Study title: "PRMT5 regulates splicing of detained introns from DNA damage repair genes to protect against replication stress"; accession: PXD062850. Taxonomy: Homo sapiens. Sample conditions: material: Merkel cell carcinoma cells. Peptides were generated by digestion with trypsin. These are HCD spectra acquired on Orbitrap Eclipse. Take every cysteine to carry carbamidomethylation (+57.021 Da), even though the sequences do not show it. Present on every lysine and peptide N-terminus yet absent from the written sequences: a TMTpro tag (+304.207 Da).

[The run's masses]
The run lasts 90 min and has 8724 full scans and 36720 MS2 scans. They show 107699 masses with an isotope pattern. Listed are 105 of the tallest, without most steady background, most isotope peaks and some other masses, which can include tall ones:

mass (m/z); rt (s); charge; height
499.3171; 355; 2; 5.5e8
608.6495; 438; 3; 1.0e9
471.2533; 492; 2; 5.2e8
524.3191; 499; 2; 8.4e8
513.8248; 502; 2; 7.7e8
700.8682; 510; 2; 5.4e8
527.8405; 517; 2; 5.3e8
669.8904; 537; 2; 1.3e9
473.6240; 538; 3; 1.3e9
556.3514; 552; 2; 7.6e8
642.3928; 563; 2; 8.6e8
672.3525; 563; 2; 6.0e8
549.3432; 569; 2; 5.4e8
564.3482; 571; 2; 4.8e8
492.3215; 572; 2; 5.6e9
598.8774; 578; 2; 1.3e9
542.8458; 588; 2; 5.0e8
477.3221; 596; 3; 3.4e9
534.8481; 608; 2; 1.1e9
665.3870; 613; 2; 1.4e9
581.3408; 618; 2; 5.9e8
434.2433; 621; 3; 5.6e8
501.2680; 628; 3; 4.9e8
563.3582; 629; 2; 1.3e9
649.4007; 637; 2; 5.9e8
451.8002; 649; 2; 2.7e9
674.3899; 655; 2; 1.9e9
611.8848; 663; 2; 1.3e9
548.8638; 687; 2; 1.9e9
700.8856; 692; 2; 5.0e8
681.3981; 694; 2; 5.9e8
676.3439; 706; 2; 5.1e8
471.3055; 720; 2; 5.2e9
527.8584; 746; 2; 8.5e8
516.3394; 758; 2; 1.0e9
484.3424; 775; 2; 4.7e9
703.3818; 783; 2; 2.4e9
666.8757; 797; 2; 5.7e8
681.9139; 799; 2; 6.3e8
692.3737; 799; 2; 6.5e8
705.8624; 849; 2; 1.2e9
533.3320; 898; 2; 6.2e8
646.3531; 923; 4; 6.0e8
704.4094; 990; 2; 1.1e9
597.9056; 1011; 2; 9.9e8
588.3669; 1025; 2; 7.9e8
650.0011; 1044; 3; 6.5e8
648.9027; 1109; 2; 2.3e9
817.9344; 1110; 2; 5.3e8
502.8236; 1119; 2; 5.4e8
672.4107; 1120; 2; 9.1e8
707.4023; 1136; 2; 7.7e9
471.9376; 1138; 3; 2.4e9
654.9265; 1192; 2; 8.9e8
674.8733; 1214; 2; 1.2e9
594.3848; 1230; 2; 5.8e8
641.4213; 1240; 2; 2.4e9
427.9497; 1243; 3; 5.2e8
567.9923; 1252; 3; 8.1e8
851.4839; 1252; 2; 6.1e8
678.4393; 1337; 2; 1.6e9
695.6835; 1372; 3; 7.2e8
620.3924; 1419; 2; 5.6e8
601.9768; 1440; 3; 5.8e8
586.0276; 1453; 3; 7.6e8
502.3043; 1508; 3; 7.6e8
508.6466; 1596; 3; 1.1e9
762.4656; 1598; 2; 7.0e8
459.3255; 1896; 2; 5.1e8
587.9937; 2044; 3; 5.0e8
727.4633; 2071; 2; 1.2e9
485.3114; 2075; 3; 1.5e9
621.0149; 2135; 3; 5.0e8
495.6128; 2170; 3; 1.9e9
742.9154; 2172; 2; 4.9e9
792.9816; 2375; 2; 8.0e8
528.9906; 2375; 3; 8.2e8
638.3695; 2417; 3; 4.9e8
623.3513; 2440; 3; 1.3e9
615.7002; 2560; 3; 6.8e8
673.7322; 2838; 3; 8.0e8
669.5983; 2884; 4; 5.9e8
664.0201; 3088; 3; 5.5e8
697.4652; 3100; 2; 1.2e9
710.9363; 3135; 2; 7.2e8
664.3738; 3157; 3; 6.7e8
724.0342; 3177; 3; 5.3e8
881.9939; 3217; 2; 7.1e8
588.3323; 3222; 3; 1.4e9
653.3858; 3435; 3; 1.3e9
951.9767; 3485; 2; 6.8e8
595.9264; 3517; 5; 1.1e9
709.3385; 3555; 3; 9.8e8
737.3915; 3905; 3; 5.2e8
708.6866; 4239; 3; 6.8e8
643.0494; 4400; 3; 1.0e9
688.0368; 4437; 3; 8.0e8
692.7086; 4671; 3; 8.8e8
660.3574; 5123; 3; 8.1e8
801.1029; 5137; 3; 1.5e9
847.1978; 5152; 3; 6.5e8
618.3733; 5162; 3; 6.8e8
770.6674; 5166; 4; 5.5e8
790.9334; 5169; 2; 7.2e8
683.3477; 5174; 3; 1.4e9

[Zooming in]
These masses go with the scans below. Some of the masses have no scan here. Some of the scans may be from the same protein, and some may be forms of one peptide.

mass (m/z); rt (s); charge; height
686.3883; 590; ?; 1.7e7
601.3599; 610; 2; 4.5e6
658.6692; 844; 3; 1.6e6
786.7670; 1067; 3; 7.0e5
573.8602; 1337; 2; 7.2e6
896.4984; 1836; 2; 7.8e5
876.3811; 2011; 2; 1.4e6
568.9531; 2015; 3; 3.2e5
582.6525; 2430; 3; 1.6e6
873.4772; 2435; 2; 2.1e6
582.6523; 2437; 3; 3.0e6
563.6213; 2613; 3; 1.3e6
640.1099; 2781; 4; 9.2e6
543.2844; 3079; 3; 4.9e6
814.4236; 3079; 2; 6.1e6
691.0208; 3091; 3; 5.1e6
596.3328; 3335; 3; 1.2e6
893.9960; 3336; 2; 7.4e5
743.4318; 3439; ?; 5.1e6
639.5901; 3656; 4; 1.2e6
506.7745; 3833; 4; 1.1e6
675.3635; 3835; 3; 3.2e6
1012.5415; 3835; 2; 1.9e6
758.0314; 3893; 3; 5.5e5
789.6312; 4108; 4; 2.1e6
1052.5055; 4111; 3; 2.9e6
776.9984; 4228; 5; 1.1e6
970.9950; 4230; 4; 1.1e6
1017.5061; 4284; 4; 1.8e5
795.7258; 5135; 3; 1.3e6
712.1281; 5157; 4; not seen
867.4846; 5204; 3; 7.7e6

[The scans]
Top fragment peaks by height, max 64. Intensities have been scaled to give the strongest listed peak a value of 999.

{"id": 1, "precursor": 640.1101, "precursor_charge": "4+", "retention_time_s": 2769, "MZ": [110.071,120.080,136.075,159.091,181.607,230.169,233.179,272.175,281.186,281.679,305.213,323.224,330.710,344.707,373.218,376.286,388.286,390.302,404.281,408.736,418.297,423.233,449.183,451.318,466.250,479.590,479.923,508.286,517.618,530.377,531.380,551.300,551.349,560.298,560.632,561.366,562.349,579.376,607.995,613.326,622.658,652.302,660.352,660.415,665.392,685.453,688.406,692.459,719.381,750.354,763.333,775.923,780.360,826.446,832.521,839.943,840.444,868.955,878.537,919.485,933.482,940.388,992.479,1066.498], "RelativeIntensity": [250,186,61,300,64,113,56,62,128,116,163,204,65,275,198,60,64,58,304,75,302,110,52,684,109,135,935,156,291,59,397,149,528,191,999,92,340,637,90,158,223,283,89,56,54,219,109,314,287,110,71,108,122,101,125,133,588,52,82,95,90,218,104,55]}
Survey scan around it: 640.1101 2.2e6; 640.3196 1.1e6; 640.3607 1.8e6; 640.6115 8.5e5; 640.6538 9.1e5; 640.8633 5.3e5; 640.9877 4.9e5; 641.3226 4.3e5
Assignments: no assignments
Best candidate: none found

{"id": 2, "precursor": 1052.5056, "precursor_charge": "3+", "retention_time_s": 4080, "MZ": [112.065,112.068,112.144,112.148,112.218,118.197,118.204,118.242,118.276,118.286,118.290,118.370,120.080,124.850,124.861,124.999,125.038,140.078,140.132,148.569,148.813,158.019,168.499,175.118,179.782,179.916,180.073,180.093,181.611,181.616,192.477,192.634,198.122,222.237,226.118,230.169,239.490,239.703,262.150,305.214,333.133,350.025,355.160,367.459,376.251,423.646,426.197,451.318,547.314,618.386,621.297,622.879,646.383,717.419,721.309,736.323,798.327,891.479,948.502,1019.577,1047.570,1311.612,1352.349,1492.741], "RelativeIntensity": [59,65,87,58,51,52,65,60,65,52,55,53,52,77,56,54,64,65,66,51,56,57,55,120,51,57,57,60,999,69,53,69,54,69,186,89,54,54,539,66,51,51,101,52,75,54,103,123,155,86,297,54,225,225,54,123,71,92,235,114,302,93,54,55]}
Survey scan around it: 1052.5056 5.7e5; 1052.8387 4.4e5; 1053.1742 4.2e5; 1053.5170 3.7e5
Assignments:
mz,ion
175.118,y1
262.150,y2
621.297,y5
736.323,y6
1311.612,y11
376.251,b1
547.314,b3
646.383,b4
717.419,b5
891.479,b7
948.502,b8
1047.570,b9
618.386,a4
1019.577,a9
355.160,internal-PQE
426.197,internal-PQEA
120.080,F immonium
305.214,tag ion
Best candidate: ANGVASSGVPQEAENEFLSLDDFPDSR
Reliability: 0.90
Also possible: none

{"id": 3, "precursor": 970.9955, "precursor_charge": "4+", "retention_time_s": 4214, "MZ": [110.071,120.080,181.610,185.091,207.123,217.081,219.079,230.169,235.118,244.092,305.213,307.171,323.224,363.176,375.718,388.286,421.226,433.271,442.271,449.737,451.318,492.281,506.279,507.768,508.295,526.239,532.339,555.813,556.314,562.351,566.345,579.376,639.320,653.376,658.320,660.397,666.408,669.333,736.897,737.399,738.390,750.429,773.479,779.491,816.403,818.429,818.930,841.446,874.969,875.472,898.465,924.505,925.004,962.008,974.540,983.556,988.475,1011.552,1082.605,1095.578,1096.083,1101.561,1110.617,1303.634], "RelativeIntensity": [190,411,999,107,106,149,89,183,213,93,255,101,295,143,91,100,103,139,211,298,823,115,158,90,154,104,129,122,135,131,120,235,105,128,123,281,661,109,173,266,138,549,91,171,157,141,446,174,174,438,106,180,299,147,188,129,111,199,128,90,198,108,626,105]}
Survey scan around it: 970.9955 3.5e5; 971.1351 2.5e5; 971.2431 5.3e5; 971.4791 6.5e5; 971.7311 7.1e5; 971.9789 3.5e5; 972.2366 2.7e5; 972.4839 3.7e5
Assignments:
mz,ion
451.318,y1
579.376,y2
666.408,y3
779.491,y4
1082.605,y7
442.271,b1
556.314,b2
307.171,b3^2
841.446,b5
421.226,b5^2
898.465,b6
449.737,b6^2
1011.552,b7
506.279,b7^2
1110.617,b8
555.813,b8^2
736.897,b11^2
818.429,b12^2
874.969,b13^2
924.505,b14^2
1095.578,b17^2
562.351,y2-17
983.556,a7
207.123,internal-PH-28
217.081,internal-DT
235.118,internal-PH
244.092,internal-QD
363.176,internal-PHQ
526.239,internal-PHQY
639.320,internal-PHQYI
738.390,internal-PHQYIV
110.071,H immonium
120.080,F immonium
305.213,tag ion
737.399,b11^2 isotope
925.004,b14^2 isotope
1096.083,b17^2 isotope
Best candidate: HNGIDGLVPHQYIVVQDMDDTFSDTLSQK
Reliability: 0.99
Also possible: none

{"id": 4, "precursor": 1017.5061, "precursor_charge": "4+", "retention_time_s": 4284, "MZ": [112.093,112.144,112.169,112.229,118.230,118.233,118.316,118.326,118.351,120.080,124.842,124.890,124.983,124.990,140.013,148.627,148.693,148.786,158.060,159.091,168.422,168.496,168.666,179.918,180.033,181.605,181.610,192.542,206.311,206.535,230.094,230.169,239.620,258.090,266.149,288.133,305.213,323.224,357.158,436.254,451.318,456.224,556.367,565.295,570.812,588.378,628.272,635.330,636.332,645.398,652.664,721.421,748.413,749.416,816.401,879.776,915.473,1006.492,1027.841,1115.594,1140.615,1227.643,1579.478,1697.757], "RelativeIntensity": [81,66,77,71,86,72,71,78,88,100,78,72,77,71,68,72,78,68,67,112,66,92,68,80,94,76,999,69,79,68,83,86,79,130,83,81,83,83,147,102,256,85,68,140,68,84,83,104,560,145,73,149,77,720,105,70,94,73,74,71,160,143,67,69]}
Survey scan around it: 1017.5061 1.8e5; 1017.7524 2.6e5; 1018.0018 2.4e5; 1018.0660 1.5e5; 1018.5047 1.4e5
Assignments:
mz,ion
451.318,y1
588.378,y2
645.398,y3
1140.615,y7
570.812,y7^2
1227.643,y8
436.254,b1
565.295,b2
636.332,b3
749.416,b4
1006.492,b6
721.421,a4
357.158,internal-PCV
456.224,internal-PCVV
628.272,internal-PCVVGD
120.080,F immonium
159.091,W immonium
305.213,tag ion
Best candidate: MEAIPCVVGDEEVWTSDVQYQVSPFNHGHK
Reliability: 0.90
Also possible: none

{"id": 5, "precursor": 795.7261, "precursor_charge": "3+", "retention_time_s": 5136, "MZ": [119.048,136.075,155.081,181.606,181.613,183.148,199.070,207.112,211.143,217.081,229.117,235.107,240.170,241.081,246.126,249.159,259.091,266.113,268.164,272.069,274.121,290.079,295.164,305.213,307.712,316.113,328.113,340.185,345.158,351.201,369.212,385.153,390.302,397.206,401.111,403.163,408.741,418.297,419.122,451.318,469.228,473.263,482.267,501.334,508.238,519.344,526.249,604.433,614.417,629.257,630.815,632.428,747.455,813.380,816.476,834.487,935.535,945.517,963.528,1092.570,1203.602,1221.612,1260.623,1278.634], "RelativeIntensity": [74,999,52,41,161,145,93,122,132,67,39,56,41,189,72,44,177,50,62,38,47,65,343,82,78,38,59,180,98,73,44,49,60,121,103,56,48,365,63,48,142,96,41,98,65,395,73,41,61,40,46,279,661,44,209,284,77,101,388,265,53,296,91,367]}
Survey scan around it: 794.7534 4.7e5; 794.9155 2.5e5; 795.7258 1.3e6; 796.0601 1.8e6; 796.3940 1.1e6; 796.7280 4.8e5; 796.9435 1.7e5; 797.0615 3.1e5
Assignments:
mz,ion
295.164,y2
418.297,b1
519.344,b2
632.428,b3
747.455,b4
834.487,b5
963.528,b6
1092.570,b7
1221.612,b8
1278.634,b9
501.334,b2-18
614.417,b3-18
816.476,b5-18
945.517,b6-18
1203.602,b8-18
1260.623,b9-18
390.302,a1
604.433,a3
935.535,a6
155.081,internal-GP
183.148,internal-PL-28
199.070,internal-SE-18
207.112,internal-AY-28
211.143,internal-PL
217.081,internal-SE
229.117,internal-LD
235.107,internal-AY
241.081,internal-EE-18
246.126,internal-CL-28
259.091,internal-EE
268.164,internal-GPL
272.069,internal-EC-18
274.121,internal-CL
290.079,internal-EC
316.113,internal-EEG
340.185,internal-PLE
345.158,internal-CLA
385.153,internal-ECL-18
397.206,internal-EGPL
401.111,internal-EEC-18
403.163,internal-ECL
419.122,internal-EEC
469.228,internal-PLEE
629.257,internal-PLEEC
136.075,Y immonium
305.213,tag ion
Best candidate: LTLDSEEEGPLEECLAYL
Reliability: 0.99
Also possible: none

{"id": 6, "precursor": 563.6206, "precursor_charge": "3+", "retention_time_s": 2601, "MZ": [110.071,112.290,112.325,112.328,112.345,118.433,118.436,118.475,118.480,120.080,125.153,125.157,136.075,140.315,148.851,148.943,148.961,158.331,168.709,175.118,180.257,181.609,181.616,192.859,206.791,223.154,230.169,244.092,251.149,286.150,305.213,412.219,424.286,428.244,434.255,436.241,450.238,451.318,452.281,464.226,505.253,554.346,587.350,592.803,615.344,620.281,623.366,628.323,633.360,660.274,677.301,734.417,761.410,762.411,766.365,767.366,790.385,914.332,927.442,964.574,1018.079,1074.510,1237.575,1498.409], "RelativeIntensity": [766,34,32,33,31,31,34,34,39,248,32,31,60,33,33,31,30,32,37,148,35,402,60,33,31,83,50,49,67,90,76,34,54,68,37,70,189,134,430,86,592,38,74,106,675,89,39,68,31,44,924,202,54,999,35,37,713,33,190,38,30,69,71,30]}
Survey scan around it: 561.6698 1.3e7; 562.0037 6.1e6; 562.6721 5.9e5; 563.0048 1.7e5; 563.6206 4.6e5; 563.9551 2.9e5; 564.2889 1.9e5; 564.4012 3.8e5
Assignments:
mz,ion
175.118,y1
505.253,y4
620.281,y5
677.301,y6
790.385,y7
927.442,y8
464.226,y8^2
1074.510,y9
1237.575,y10
452.281,b1
615.344,b2
762.411,b3
450.238,b4^2
592.803,b7^2
628.323,b8^2
286.150,y2-17
660.274,y6-17
424.286,a1
587.350,a2
734.417,a3
223.154,internal-HL-28
244.092,internal-GDA
251.149,internal-HL
110.071,H immonium
120.080,F immonium
136.075,Y immonium
305.213,tag ion
Best candidate: FYFHLGDAMQR
Reliability: 0.99
Also possible: none

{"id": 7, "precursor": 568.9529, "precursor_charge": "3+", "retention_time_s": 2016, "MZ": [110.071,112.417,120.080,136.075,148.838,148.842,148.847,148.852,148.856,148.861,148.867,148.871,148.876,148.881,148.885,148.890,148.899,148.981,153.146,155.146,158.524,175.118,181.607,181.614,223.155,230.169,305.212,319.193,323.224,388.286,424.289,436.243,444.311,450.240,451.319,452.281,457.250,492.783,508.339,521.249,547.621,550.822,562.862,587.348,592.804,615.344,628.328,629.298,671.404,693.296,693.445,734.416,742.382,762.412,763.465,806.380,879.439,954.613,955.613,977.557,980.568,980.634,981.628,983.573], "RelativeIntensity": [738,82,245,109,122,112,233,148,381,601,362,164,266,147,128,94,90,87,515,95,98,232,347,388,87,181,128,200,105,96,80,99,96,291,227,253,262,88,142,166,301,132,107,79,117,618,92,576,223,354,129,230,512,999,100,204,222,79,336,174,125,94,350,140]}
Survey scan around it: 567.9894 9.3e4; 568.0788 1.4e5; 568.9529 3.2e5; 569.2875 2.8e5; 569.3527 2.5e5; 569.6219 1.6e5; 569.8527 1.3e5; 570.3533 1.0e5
Relative to scan 6, this peptide measures about 16.00 Da heavier. The peaks in common include scan 6's b1, b2, b3, b4^2, b7^2, b8^2 and y1. Shifted by that mass: that scan's y4 to 521.249, y6 to 693.296, y7 to 806.380.
Assignments:
mz,ion
175.118,y1
521.249,y4
693.296,y6
806.380,y7
452.281,b1
615.344,b2
762.412,b3
450.240,b4^2
592.804,b7^2
628.328,b8^2
457.250,y4-64
629.298,y6-64
742.382,y7-64
879.439,y8-64
424.289,a1
587.348,a2
734.416,a3
547.621,precursor-64^3
110.071,H immonium
120.080,F immonium
136.075,Y immonium
305.212,tag ion
Best candidate: FYFHLGDAM[Oxidation]QR
Reliability: 0.99
Also possible: none

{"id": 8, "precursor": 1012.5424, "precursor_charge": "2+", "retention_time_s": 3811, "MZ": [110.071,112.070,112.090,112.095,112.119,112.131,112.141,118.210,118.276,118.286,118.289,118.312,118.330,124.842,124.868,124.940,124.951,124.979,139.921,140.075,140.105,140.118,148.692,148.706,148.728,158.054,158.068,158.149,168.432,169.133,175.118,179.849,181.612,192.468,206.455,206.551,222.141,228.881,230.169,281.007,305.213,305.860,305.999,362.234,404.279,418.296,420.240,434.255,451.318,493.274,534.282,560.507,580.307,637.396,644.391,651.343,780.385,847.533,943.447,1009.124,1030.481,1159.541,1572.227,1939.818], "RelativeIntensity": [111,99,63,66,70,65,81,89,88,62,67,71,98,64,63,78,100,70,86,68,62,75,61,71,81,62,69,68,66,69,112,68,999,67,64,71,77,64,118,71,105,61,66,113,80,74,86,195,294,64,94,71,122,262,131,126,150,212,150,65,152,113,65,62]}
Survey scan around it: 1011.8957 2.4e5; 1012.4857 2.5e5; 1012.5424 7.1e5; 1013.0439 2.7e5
Assignments:
mz,ion
451.318,y1
637.396,y2
847.533,y4
362.234,b1
493.274,b2
580.307,b3
651.343,b4
780.385,b5
943.447,b6
1030.481,b7
1159.541,b8-18
305.213,tag ion
Best candidate: GMSAEYSFPIWK
Reliability: 0.99
Also possible: none

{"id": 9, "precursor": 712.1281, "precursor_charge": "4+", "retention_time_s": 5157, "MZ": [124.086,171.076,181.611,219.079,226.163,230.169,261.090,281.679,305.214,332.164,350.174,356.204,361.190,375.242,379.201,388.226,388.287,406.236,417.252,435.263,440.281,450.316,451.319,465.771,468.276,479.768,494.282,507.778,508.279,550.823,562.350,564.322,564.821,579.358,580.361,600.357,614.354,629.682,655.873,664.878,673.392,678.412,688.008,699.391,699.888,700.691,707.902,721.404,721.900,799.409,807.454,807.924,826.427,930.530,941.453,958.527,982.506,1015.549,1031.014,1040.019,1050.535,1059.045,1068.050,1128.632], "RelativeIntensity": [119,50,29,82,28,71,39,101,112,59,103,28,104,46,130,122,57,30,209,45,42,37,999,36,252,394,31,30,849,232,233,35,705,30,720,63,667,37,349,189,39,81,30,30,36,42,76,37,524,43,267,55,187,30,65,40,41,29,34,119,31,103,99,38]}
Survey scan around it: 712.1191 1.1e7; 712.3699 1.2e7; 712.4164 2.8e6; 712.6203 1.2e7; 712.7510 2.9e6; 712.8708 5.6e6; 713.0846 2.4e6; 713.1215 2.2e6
Assignments: no assignments
Best candidate: unknown

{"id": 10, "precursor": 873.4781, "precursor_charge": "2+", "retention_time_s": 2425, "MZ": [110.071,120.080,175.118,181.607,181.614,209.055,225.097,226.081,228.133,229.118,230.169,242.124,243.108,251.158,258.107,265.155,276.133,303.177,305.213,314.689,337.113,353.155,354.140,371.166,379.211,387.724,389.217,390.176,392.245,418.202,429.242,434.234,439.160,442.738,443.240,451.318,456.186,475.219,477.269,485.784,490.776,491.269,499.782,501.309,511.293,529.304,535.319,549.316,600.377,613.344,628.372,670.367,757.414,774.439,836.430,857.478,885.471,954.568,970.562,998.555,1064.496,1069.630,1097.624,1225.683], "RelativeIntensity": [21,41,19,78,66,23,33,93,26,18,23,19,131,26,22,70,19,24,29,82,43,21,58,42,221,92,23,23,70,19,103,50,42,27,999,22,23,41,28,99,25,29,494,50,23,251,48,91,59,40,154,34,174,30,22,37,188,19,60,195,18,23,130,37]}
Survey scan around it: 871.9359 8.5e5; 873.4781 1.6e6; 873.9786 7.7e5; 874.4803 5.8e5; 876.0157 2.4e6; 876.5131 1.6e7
Assignments:
mz,ion
392.245,b1
529.304,b2
628.372,b3
757.414,b4
885.471,b5
998.555,b6
499.782,b6^2
1097.624,b7
549.316,b7^2
1225.683,b8
613.344,b8^2
670.367,b9^2
389.217,y3-18
511.293,b2-18
490.776,b6-18^2
491.269,b6-17^2
501.309,a2
600.377,a3
857.478,a5
970.562,a6
1069.630,a7
228.133,internal-VQ
229.118,internal-VE
243.108,internal-QN
258.107,internal-EQ
276.133,internal-QF
371.166,internal-QNQ
390.176,internal-NQF
110.071,H immonium
120.080,F immonium
305.213,tag ion
Best candidate: SHVEQLVQNQFI
Reliability: 0.99
Also possible: none

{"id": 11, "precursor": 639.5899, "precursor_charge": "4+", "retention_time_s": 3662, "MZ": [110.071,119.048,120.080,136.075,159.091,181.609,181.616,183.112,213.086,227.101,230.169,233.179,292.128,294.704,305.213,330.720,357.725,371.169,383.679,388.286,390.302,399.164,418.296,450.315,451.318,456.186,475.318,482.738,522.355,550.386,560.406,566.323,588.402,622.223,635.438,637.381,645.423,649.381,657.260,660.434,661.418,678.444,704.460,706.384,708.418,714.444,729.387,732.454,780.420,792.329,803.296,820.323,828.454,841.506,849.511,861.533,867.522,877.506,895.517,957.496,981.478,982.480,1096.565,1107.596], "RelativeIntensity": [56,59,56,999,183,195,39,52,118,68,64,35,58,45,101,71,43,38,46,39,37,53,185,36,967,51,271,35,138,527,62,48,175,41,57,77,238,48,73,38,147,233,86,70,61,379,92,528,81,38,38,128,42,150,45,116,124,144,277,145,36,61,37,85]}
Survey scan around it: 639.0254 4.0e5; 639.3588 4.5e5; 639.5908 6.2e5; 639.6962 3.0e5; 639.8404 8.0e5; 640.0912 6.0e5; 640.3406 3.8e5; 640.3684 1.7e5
Assignments:
mz,ion
451.318,y1
550.386,y2
678.444,y3
841.506,y4
418.296,b1
475.318,b2
588.402,b3
645.423,b4
732.454,b5
895.517,b6
1107.596,b8
660.434,y3-18
661.418,y3-17
714.444,b5-18
877.506,b6-18
390.302,a1
560.406,a3
704.460,a5
867.522,a6
213.086,internal-PD
292.128,internal-YQ
399.164,internal-PDW
456.186,internal-PDWG
657.260,internal-PDWGSN
136.075,Y immonium
159.091,W immonium
305.213,tag ion
Best candidate: LGLGSYPDWGSNYYQVK
Reliability: 0.99
Also possible: none

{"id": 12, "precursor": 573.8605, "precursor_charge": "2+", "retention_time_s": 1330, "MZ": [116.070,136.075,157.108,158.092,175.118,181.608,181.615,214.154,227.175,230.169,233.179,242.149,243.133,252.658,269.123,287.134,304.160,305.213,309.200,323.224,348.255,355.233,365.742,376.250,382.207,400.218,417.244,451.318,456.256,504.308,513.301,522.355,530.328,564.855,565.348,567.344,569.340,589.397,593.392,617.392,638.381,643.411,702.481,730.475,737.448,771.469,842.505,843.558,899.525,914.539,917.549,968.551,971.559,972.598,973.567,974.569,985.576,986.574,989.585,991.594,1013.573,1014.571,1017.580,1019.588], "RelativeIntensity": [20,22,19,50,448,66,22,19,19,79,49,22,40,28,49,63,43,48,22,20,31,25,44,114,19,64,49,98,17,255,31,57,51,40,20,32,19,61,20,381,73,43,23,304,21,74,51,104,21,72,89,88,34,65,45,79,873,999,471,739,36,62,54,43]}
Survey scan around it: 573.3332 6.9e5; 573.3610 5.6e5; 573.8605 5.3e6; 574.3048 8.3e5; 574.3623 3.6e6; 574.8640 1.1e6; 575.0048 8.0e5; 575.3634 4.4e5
Assignments:
mz,ion
175.118,y1
304.160,y2
417.244,y3
530.328,y4
643.411,y5
771.469,y6
376.250,b1
504.308,b2
617.392,b3
730.475,b4
843.558,b5
972.598,b6
157.108,y1-18
158.092,y1-17
287.134,y2-17
400.218,y3-17
513.301,y4-17
348.255,a1
589.397,a3
702.481,a4
564.855,precursor-18^2
565.348,precursor-17^2
355.233,internal-QIL
305.213,tag ion
Best candidate: AQILLER
Reliability: 0.90
Also possible: AQLLLER (0.10)

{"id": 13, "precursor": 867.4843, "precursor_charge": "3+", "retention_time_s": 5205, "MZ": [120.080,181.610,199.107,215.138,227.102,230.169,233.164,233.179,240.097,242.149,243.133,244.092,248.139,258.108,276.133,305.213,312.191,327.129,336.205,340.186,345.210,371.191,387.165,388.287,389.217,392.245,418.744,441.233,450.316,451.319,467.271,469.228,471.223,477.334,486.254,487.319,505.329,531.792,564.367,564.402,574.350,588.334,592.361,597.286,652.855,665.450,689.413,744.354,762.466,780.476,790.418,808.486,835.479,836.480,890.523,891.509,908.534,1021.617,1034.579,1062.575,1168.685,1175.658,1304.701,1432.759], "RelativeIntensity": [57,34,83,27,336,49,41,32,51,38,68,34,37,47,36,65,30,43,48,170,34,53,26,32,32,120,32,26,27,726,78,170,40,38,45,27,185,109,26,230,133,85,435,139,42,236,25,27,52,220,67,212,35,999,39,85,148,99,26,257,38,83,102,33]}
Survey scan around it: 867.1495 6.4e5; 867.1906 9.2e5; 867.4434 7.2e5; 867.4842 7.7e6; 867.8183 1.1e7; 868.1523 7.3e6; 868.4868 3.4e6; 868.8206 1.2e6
Assignments:
mz,ion
451.319,y1
564.402,y2
665.450,y3
780.476,y4
908.534,y5
1021.617,y6
1168.685,y7
392.245,b1
505.329,b2
592.361,b3
689.413,b4
836.480,b5
1062.575,b7
1175.658,b8
1304.701,b9
1432.759,b10
762.466,y4-18
890.523,y5-18
891.509,y5-17
487.319,b2-18
574.350,b3-18
477.334,a2
564.367,a3
808.486,a5
1034.579,a7
199.107,internal-PE-28
215.138,internal-TI
227.102,internal-PE
240.097,internal-EQ-18
242.149,internal-LQ
243.133,internal-EL
244.092,internal-QD
248.139,internal-QF-28
258.108,internal-EQ
276.133,internal-QF
340.186,internal-PEL
371.191,internal-LEQ
389.217,internal-QFL
469.228,internal-PELE
471.223,internal-PFPE
597.286,internal-PELEQ
744.354,internal-PELEQF
120.080,F immonium
305.213,tag ion
Best candidate: SISPFPELEQFLQDTIK
Reliability: 0.99
Also possible: none

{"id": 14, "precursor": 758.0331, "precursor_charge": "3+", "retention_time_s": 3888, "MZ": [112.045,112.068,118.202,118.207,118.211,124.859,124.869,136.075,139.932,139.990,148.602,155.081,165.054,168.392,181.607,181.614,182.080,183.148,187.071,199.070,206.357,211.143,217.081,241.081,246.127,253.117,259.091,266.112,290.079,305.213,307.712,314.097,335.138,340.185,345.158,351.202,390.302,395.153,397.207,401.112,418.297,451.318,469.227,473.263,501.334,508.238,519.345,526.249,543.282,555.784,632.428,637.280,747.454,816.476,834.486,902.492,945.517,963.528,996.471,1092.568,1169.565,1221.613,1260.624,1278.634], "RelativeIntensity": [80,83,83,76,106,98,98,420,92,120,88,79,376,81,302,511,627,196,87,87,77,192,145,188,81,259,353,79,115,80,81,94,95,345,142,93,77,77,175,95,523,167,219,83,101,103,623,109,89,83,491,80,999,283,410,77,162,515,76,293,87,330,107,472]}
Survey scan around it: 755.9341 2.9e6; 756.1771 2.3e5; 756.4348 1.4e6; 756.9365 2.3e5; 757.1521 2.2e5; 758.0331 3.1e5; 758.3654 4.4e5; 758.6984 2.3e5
Relative to scan 5, this peptide measures about 113.08 Da lighter. Shared peaks include scan 5's b2, b3, b4, b5, b6, b7, b8 and b9. Moved by the same mass: that scan's y2 to 182.080 (y1 here).
Assignments:
mz,ion
182.080,y1
253.117,y2
418.297,b1
519.345,b2
632.428,b3
747.454,b4
834.486,b5
963.528,b6
1092.568,b7
1221.613,b8
1278.634,b9
501.334,b2-18
816.476,b5-18
945.517,b6-18
1260.624,b9-18
390.302,a1
155.081,internal-GP
183.148,internal-PL-28
187.071,internal-EG
199.070,internal-SE-18
211.143,internal-PL
217.081,internal-SE
241.081,internal-EE-18
259.091,internal-EE
290.079,internal-EC
340.185,internal-PLE
345.158,internal-CLA
397.207,internal-EGPL
469.227,internal-PLEE
136.075,Y immonium
305.213,tag ion
Best candidate: LTLDSEEEGPLEECLAY
Reliability: 0.99
Also possible: none

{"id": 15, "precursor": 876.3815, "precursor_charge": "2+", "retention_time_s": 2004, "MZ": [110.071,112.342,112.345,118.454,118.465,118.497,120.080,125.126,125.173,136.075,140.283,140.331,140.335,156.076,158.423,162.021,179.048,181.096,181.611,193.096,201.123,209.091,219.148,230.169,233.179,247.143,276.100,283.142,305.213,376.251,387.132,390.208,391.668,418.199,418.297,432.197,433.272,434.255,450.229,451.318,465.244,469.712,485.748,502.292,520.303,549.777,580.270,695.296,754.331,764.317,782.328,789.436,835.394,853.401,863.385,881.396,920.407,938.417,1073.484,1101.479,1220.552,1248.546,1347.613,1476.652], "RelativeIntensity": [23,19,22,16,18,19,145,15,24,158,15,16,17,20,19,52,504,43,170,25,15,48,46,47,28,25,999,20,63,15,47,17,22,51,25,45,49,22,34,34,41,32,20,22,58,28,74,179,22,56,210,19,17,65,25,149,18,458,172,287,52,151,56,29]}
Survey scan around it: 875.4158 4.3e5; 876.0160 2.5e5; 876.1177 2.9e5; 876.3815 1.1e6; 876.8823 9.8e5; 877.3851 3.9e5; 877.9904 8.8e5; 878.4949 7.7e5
Assignments:
mz,ion
179.048,y1
276.100,y2
465.244,b1
580.270,b2
695.296,b3
782.328,b4
881.396,b5
938.417,b6
1101.479,b7
1248.546,b8
1347.613,b9
1476.652,b10
387.132,y3-18
764.317,b4-18
863.385,b5-18
920.407,b6-18
754.331,a4
853.401,a5
1073.484,a7
1220.552,a8
219.148,internal-FV-28
247.143,internal-FV
120.080,F immonium
136.075,Y immonium
305.213,tag ion
Best candidate: CDDSVGYFVEPC
Reliability: 0.99
Also possible: none

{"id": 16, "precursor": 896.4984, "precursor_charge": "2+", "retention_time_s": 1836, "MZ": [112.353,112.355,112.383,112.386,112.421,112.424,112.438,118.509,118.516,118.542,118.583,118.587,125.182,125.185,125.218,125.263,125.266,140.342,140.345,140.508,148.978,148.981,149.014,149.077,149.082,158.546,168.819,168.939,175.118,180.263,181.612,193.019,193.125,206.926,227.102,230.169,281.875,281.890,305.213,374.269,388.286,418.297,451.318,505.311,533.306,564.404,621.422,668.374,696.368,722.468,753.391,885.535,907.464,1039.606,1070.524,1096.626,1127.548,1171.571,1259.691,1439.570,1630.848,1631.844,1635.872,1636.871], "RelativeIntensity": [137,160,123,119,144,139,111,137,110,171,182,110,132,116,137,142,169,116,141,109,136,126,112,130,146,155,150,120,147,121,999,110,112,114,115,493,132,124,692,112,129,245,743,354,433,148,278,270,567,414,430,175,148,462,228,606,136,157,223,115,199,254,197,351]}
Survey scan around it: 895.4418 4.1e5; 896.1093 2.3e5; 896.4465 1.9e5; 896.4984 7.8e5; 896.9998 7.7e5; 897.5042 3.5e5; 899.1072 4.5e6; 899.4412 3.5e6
Assignments:
mz,ion
451.318,y1
564.404,y2
621.422,y3
722.468,y4
885.535,y5
1039.606,y7
1096.626,y8
1259.691,y9
533.306,b2
696.368,b3
753.391,b4
907.464,b6
1070.524,b7
1171.571,b8
374.269,a1
505.311,a2
668.374,a3
305.213,tag ion
Best candidate: PMYGPGYTGLK
Reliability: 0.99
Also possible: none

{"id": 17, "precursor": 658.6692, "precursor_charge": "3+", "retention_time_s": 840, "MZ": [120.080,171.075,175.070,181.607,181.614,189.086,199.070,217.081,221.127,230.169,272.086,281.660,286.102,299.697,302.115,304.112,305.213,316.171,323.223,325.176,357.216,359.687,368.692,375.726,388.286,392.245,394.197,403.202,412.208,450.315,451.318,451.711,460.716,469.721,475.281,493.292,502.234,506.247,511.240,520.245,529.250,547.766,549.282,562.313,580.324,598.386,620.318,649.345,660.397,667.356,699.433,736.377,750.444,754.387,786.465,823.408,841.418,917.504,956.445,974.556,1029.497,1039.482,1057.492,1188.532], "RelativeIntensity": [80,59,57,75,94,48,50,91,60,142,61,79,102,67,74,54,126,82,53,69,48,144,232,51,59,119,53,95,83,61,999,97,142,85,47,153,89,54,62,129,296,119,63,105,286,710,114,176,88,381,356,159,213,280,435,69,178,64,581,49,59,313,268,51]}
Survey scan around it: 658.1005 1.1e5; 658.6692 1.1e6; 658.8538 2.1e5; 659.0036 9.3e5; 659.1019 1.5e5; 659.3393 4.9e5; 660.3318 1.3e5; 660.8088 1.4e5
Assignments:
mz,ion
451.318,y1
598.386,y2
299.697,y2^2
699.433,y3
786.465,y4
917.504,y5
392.245,b1
493.292,b2
580.324,b3
667.356,b4
754.387,b5
841.418,b6
956.445,b7
1057.492,b8
1188.532,b9
475.281,b2-18
562.313,b3-18
649.345,b4-18
736.377,b5-18
823.408,b6-18
1039.482,b8-18
1029.497,a8
171.075,internal-TS-18
175.070,internal-SS
189.086,internal-TS
199.070,internal-DT-18
217.081,internal-DT
286.102,internal-SDT-18
304.112,internal-SDT
120.080,F immonium
305.213,tag ion
Best candidate: STSSSSDTMSTFK
Reliability: 0.99
Also possible: none

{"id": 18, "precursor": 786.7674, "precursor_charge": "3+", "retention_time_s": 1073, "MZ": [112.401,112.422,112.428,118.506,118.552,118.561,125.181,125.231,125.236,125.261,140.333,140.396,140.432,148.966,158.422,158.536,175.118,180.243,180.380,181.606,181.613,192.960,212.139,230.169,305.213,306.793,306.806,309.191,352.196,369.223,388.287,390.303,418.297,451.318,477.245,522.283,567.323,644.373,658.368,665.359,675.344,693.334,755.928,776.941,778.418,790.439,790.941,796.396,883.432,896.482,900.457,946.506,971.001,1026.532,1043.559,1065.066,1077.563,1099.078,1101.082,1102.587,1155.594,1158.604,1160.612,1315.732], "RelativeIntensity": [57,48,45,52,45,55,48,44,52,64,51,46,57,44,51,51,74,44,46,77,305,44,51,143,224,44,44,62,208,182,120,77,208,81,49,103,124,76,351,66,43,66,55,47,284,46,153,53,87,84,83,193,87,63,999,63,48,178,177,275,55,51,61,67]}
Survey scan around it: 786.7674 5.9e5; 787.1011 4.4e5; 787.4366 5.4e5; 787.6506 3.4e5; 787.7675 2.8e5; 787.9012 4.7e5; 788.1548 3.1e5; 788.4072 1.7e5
Assignments:
mz,ion
175.118,y1
369.223,y3
567.323,y5
778.418,y7
946.506,y9
1043.559,y10
522.283,y10^2
971.001,y15^2
418.297,b1
665.359,b3
796.396,b4
883.432,b5
1315.732,b6
658.368,b6^2
790.941,b9^2
896.482,b11^2
352.196,y3-17
1026.532,y10-17
390.303,a1
477.245,internal-PPAPN
305.213,tag ion
Best candidate: ISCMSKPPAPNPTPPR
Reliability: 0.99
Also possible: none

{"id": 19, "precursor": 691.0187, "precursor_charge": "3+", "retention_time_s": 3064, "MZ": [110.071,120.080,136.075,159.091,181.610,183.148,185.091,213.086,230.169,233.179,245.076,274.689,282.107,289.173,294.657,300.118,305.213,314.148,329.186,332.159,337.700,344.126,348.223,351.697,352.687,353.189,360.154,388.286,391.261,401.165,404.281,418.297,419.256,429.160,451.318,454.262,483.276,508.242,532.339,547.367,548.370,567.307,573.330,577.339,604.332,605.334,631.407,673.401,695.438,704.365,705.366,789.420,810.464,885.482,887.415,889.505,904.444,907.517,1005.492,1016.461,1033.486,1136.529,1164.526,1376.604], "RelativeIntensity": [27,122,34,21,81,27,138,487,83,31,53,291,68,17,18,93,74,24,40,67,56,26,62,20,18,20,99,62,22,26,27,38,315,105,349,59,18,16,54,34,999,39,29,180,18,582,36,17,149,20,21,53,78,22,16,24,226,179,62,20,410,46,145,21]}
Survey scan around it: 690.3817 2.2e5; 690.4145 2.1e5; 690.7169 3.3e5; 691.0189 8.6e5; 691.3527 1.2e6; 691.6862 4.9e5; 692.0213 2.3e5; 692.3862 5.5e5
Assignments:
mz,ion
451.318,y1
548.370,y2
274.689,y2^2
695.438,y3
348.223,y3^2
810.464,y4
907.517,y5
454.262,y5^2
419.256,b1
605.334,b2
789.420,b4
904.444,b5
1033.486,b6
1164.526,b7
1376.604,b9
889.505,y5-18
887.415,b5-17
1016.461,b6-17
391.261,a1
577.339,a2
1005.492,a6
1136.529,a7
185.091,internal-PS
213.086,internal-PD
245.076,internal-DE
282.107,internal-PSD-18
300.118,internal-PSD
344.126,internal-MPD
360.154,internal-PDF
429.160,internal-PSDE
120.080,F immonium
159.091,W immonium
305.213,tag ion
Best candidate: NWPSDEMPDFPK
Reliability: 0.99
Also possible: none

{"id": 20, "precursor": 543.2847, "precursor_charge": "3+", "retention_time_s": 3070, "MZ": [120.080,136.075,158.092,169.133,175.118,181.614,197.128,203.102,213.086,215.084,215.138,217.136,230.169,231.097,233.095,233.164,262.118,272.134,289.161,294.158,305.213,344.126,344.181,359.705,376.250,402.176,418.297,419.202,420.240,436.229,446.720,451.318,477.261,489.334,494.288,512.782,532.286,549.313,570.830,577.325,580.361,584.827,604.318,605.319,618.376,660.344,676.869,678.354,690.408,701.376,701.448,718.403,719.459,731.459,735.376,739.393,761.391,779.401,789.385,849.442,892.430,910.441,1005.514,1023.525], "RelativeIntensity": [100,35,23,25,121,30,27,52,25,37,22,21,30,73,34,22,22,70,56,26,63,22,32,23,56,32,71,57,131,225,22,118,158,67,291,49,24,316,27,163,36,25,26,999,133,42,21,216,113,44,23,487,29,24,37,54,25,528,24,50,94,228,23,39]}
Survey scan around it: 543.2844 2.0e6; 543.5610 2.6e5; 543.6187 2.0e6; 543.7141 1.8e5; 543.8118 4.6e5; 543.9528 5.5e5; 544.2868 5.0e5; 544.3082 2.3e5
Assignments:
mz,ion
175.118,y1
289.161,y2
436.229,y3
549.313,y4
678.354,y5
779.401,y6
910.441,y7
1023.525,y8
420.240,b1
477.261,b2
605.319,b3
718.403,b4
849.442,b5
158.092,y1-17
272.134,y2-17
419.202,y3-17
532.286,y4-17
660.344,y5-18
761.391,y6-18
892.430,y7-18
446.720,y7-18^2
1005.514,y8-18
701.376,b4-17
577.325,a3
690.408,a4
203.102,internal-TE-28
213.086,internal-TE-18
215.084,internal-MT-18
231.097,internal-TE
233.095,internal-MT
262.118,internal-FN
344.181,internal-TEL
120.080,F immonium
305.213,tag ion
Best candidate: DGQLMTELFNR
Reliability: 0.99
Also possible: none

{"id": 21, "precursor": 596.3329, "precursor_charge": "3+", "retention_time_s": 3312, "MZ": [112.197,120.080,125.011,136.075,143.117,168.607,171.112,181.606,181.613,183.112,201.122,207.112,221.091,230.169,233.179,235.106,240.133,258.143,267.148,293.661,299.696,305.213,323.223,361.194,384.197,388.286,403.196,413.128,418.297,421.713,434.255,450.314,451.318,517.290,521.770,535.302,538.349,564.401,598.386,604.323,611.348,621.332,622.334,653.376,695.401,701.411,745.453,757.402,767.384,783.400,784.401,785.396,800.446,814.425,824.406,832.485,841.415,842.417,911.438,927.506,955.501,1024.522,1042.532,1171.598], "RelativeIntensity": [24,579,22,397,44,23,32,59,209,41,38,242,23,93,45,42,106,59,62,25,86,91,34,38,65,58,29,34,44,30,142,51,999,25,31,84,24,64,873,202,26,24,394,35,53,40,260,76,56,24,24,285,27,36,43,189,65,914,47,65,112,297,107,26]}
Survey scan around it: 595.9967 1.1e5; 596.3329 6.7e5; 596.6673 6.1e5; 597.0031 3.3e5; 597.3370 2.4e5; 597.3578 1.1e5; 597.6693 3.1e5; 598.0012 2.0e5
Assignments:
mz,ion
451.318,y1
598.386,y2
299.696,y2^2
745.453,y3
832.485,y4
434.255,b1
535.302,b2
622.334,b3
785.396,b4
842.417,b5
955.501,b6
1042.532,b7
517.290,b2-18
604.323,b3-18
767.384,b4-18
824.406,b5-18
1024.522,b7-18
1171.598,b8-18
757.402,a4
814.425,a5
927.506,a6
143.117,internal-GL-28
171.112,internal-GL
183.112,internal-LS-18
201.122,internal-LS
207.112,internal-SF-28
221.091,internal-YG
235.106,internal-SF
240.133,internal-GLS-18
258.143,internal-GLS
120.080,F immonium
136.075,Y immonium
305.213,tag ion
Best candidate: ETSYGLSFFK
Reliability: 0.99
Also possible: none

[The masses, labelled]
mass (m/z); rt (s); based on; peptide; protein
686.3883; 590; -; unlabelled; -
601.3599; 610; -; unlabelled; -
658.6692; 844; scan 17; STSSSSDTMSTFK; SRGAP1
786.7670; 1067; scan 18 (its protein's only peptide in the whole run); ISCMSKPPAPNPTPPR; MAP2K3 (rests on one peptide)
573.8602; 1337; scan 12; AQILLER; THNSL1 (or a close relative)
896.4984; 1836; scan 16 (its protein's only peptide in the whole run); PMYGPGYTGLK; USP13 (rests on one peptide)
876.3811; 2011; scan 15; CDDSVGYFVEPC; ALDH4A1
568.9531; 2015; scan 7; FYFHLGDAM[Oxidation]QR; ASPH
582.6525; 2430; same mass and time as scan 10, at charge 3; SHVEQLVQNQFI; THNSL1
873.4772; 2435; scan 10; SHVEQLVQNQFI; THNSL1
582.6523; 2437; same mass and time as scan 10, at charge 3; SHVEQLVQNQFI; THNSL1
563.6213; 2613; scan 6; FYFHLGDAMQR; ASPH
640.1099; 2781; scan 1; unlabelled; -
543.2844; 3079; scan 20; DGQLMTELFNR; THNSL1
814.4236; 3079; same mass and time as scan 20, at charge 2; DGQLMTELFNR; THNSL1
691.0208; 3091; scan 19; NWPSDEMPDFPK; ARHGAP1
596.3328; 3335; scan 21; ETSYGLSFFK; SAMM50
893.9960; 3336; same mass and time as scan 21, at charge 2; ETSYGLSFFK; SAMM50
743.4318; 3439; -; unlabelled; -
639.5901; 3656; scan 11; LGLGSYPDWGSNYYQVK; FLAD1
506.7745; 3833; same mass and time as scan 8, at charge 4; GMSAEYSFPIWK; SAMM50
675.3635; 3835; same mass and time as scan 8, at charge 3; GMSAEYSFPIWK; SAMM50
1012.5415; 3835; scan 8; GMSAEYSFPIWK; SAMM50
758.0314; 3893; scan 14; LTLDSEEEGPLEECLAY; FLAD1
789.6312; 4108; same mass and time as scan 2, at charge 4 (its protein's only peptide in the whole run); ANGVASSGVPQEAENEFLSLDDFPDSR; NCAPH2 (rests on one peptide)
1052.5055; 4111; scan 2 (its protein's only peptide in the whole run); ANGVASSGVPQEAENEFLSLDDFPDSR; NCAPH2 (rests on one peptide)
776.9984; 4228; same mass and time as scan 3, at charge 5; HNGIDGLVPHQYIVVQDMDDTFSDTLSQK; SRGAP1
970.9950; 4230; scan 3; HNGIDGLVPHQYIVVQDMDDTFSDTLSQK; SRGAP1
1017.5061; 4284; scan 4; MEAIPCVVGDEEVWTSDVQYQVSPFNHGHK; ALDH4A1
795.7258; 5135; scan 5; LTLDSEEEGPLEECLAYL; FLAD1
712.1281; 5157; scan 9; unlabelled; -
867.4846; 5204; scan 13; SISPFPELEQFLQDTIK; FLAD1

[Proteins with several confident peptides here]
- Scans 3 and 17: 2 peptides of SLIT-ROBO Rho GTPase-activating protein 1 (SRGAP1, Q7Z6B7). These scans cover residues 785-813 and 1027-1039 of its 1085 residues.
- Scans 4 and 15: 2 peptides of Delta-1-pyrroline-5-carboxylate dehydrogenase, mitochondrial (ALDH4A1, P30038). These scans cover residues 61-90 and 421-432 of its 563 residues.
- Scans 5, 11, 13 and 14: 4 peptides of FAD synthase (FLAD1, Q8NFF5). These scans cover residues 308-342 and 438-454 of its 587 residues.
- Scans 8 and 21: 2 peptides of Sorting and assembly machinery component 50 homolog (SAMM50, Q9Y512). These scans cover residues 169-178 and 210-221 of its 469 residues.
- Scans 10, 12 and 20: 3 peptides of Threonine synthase-like 1 (THNSL1, Q8IYQ7). These scans cover residues 292-298, 583-593 and 732-743 of its 743 residues. 1 of the peptides could also come from a close relative.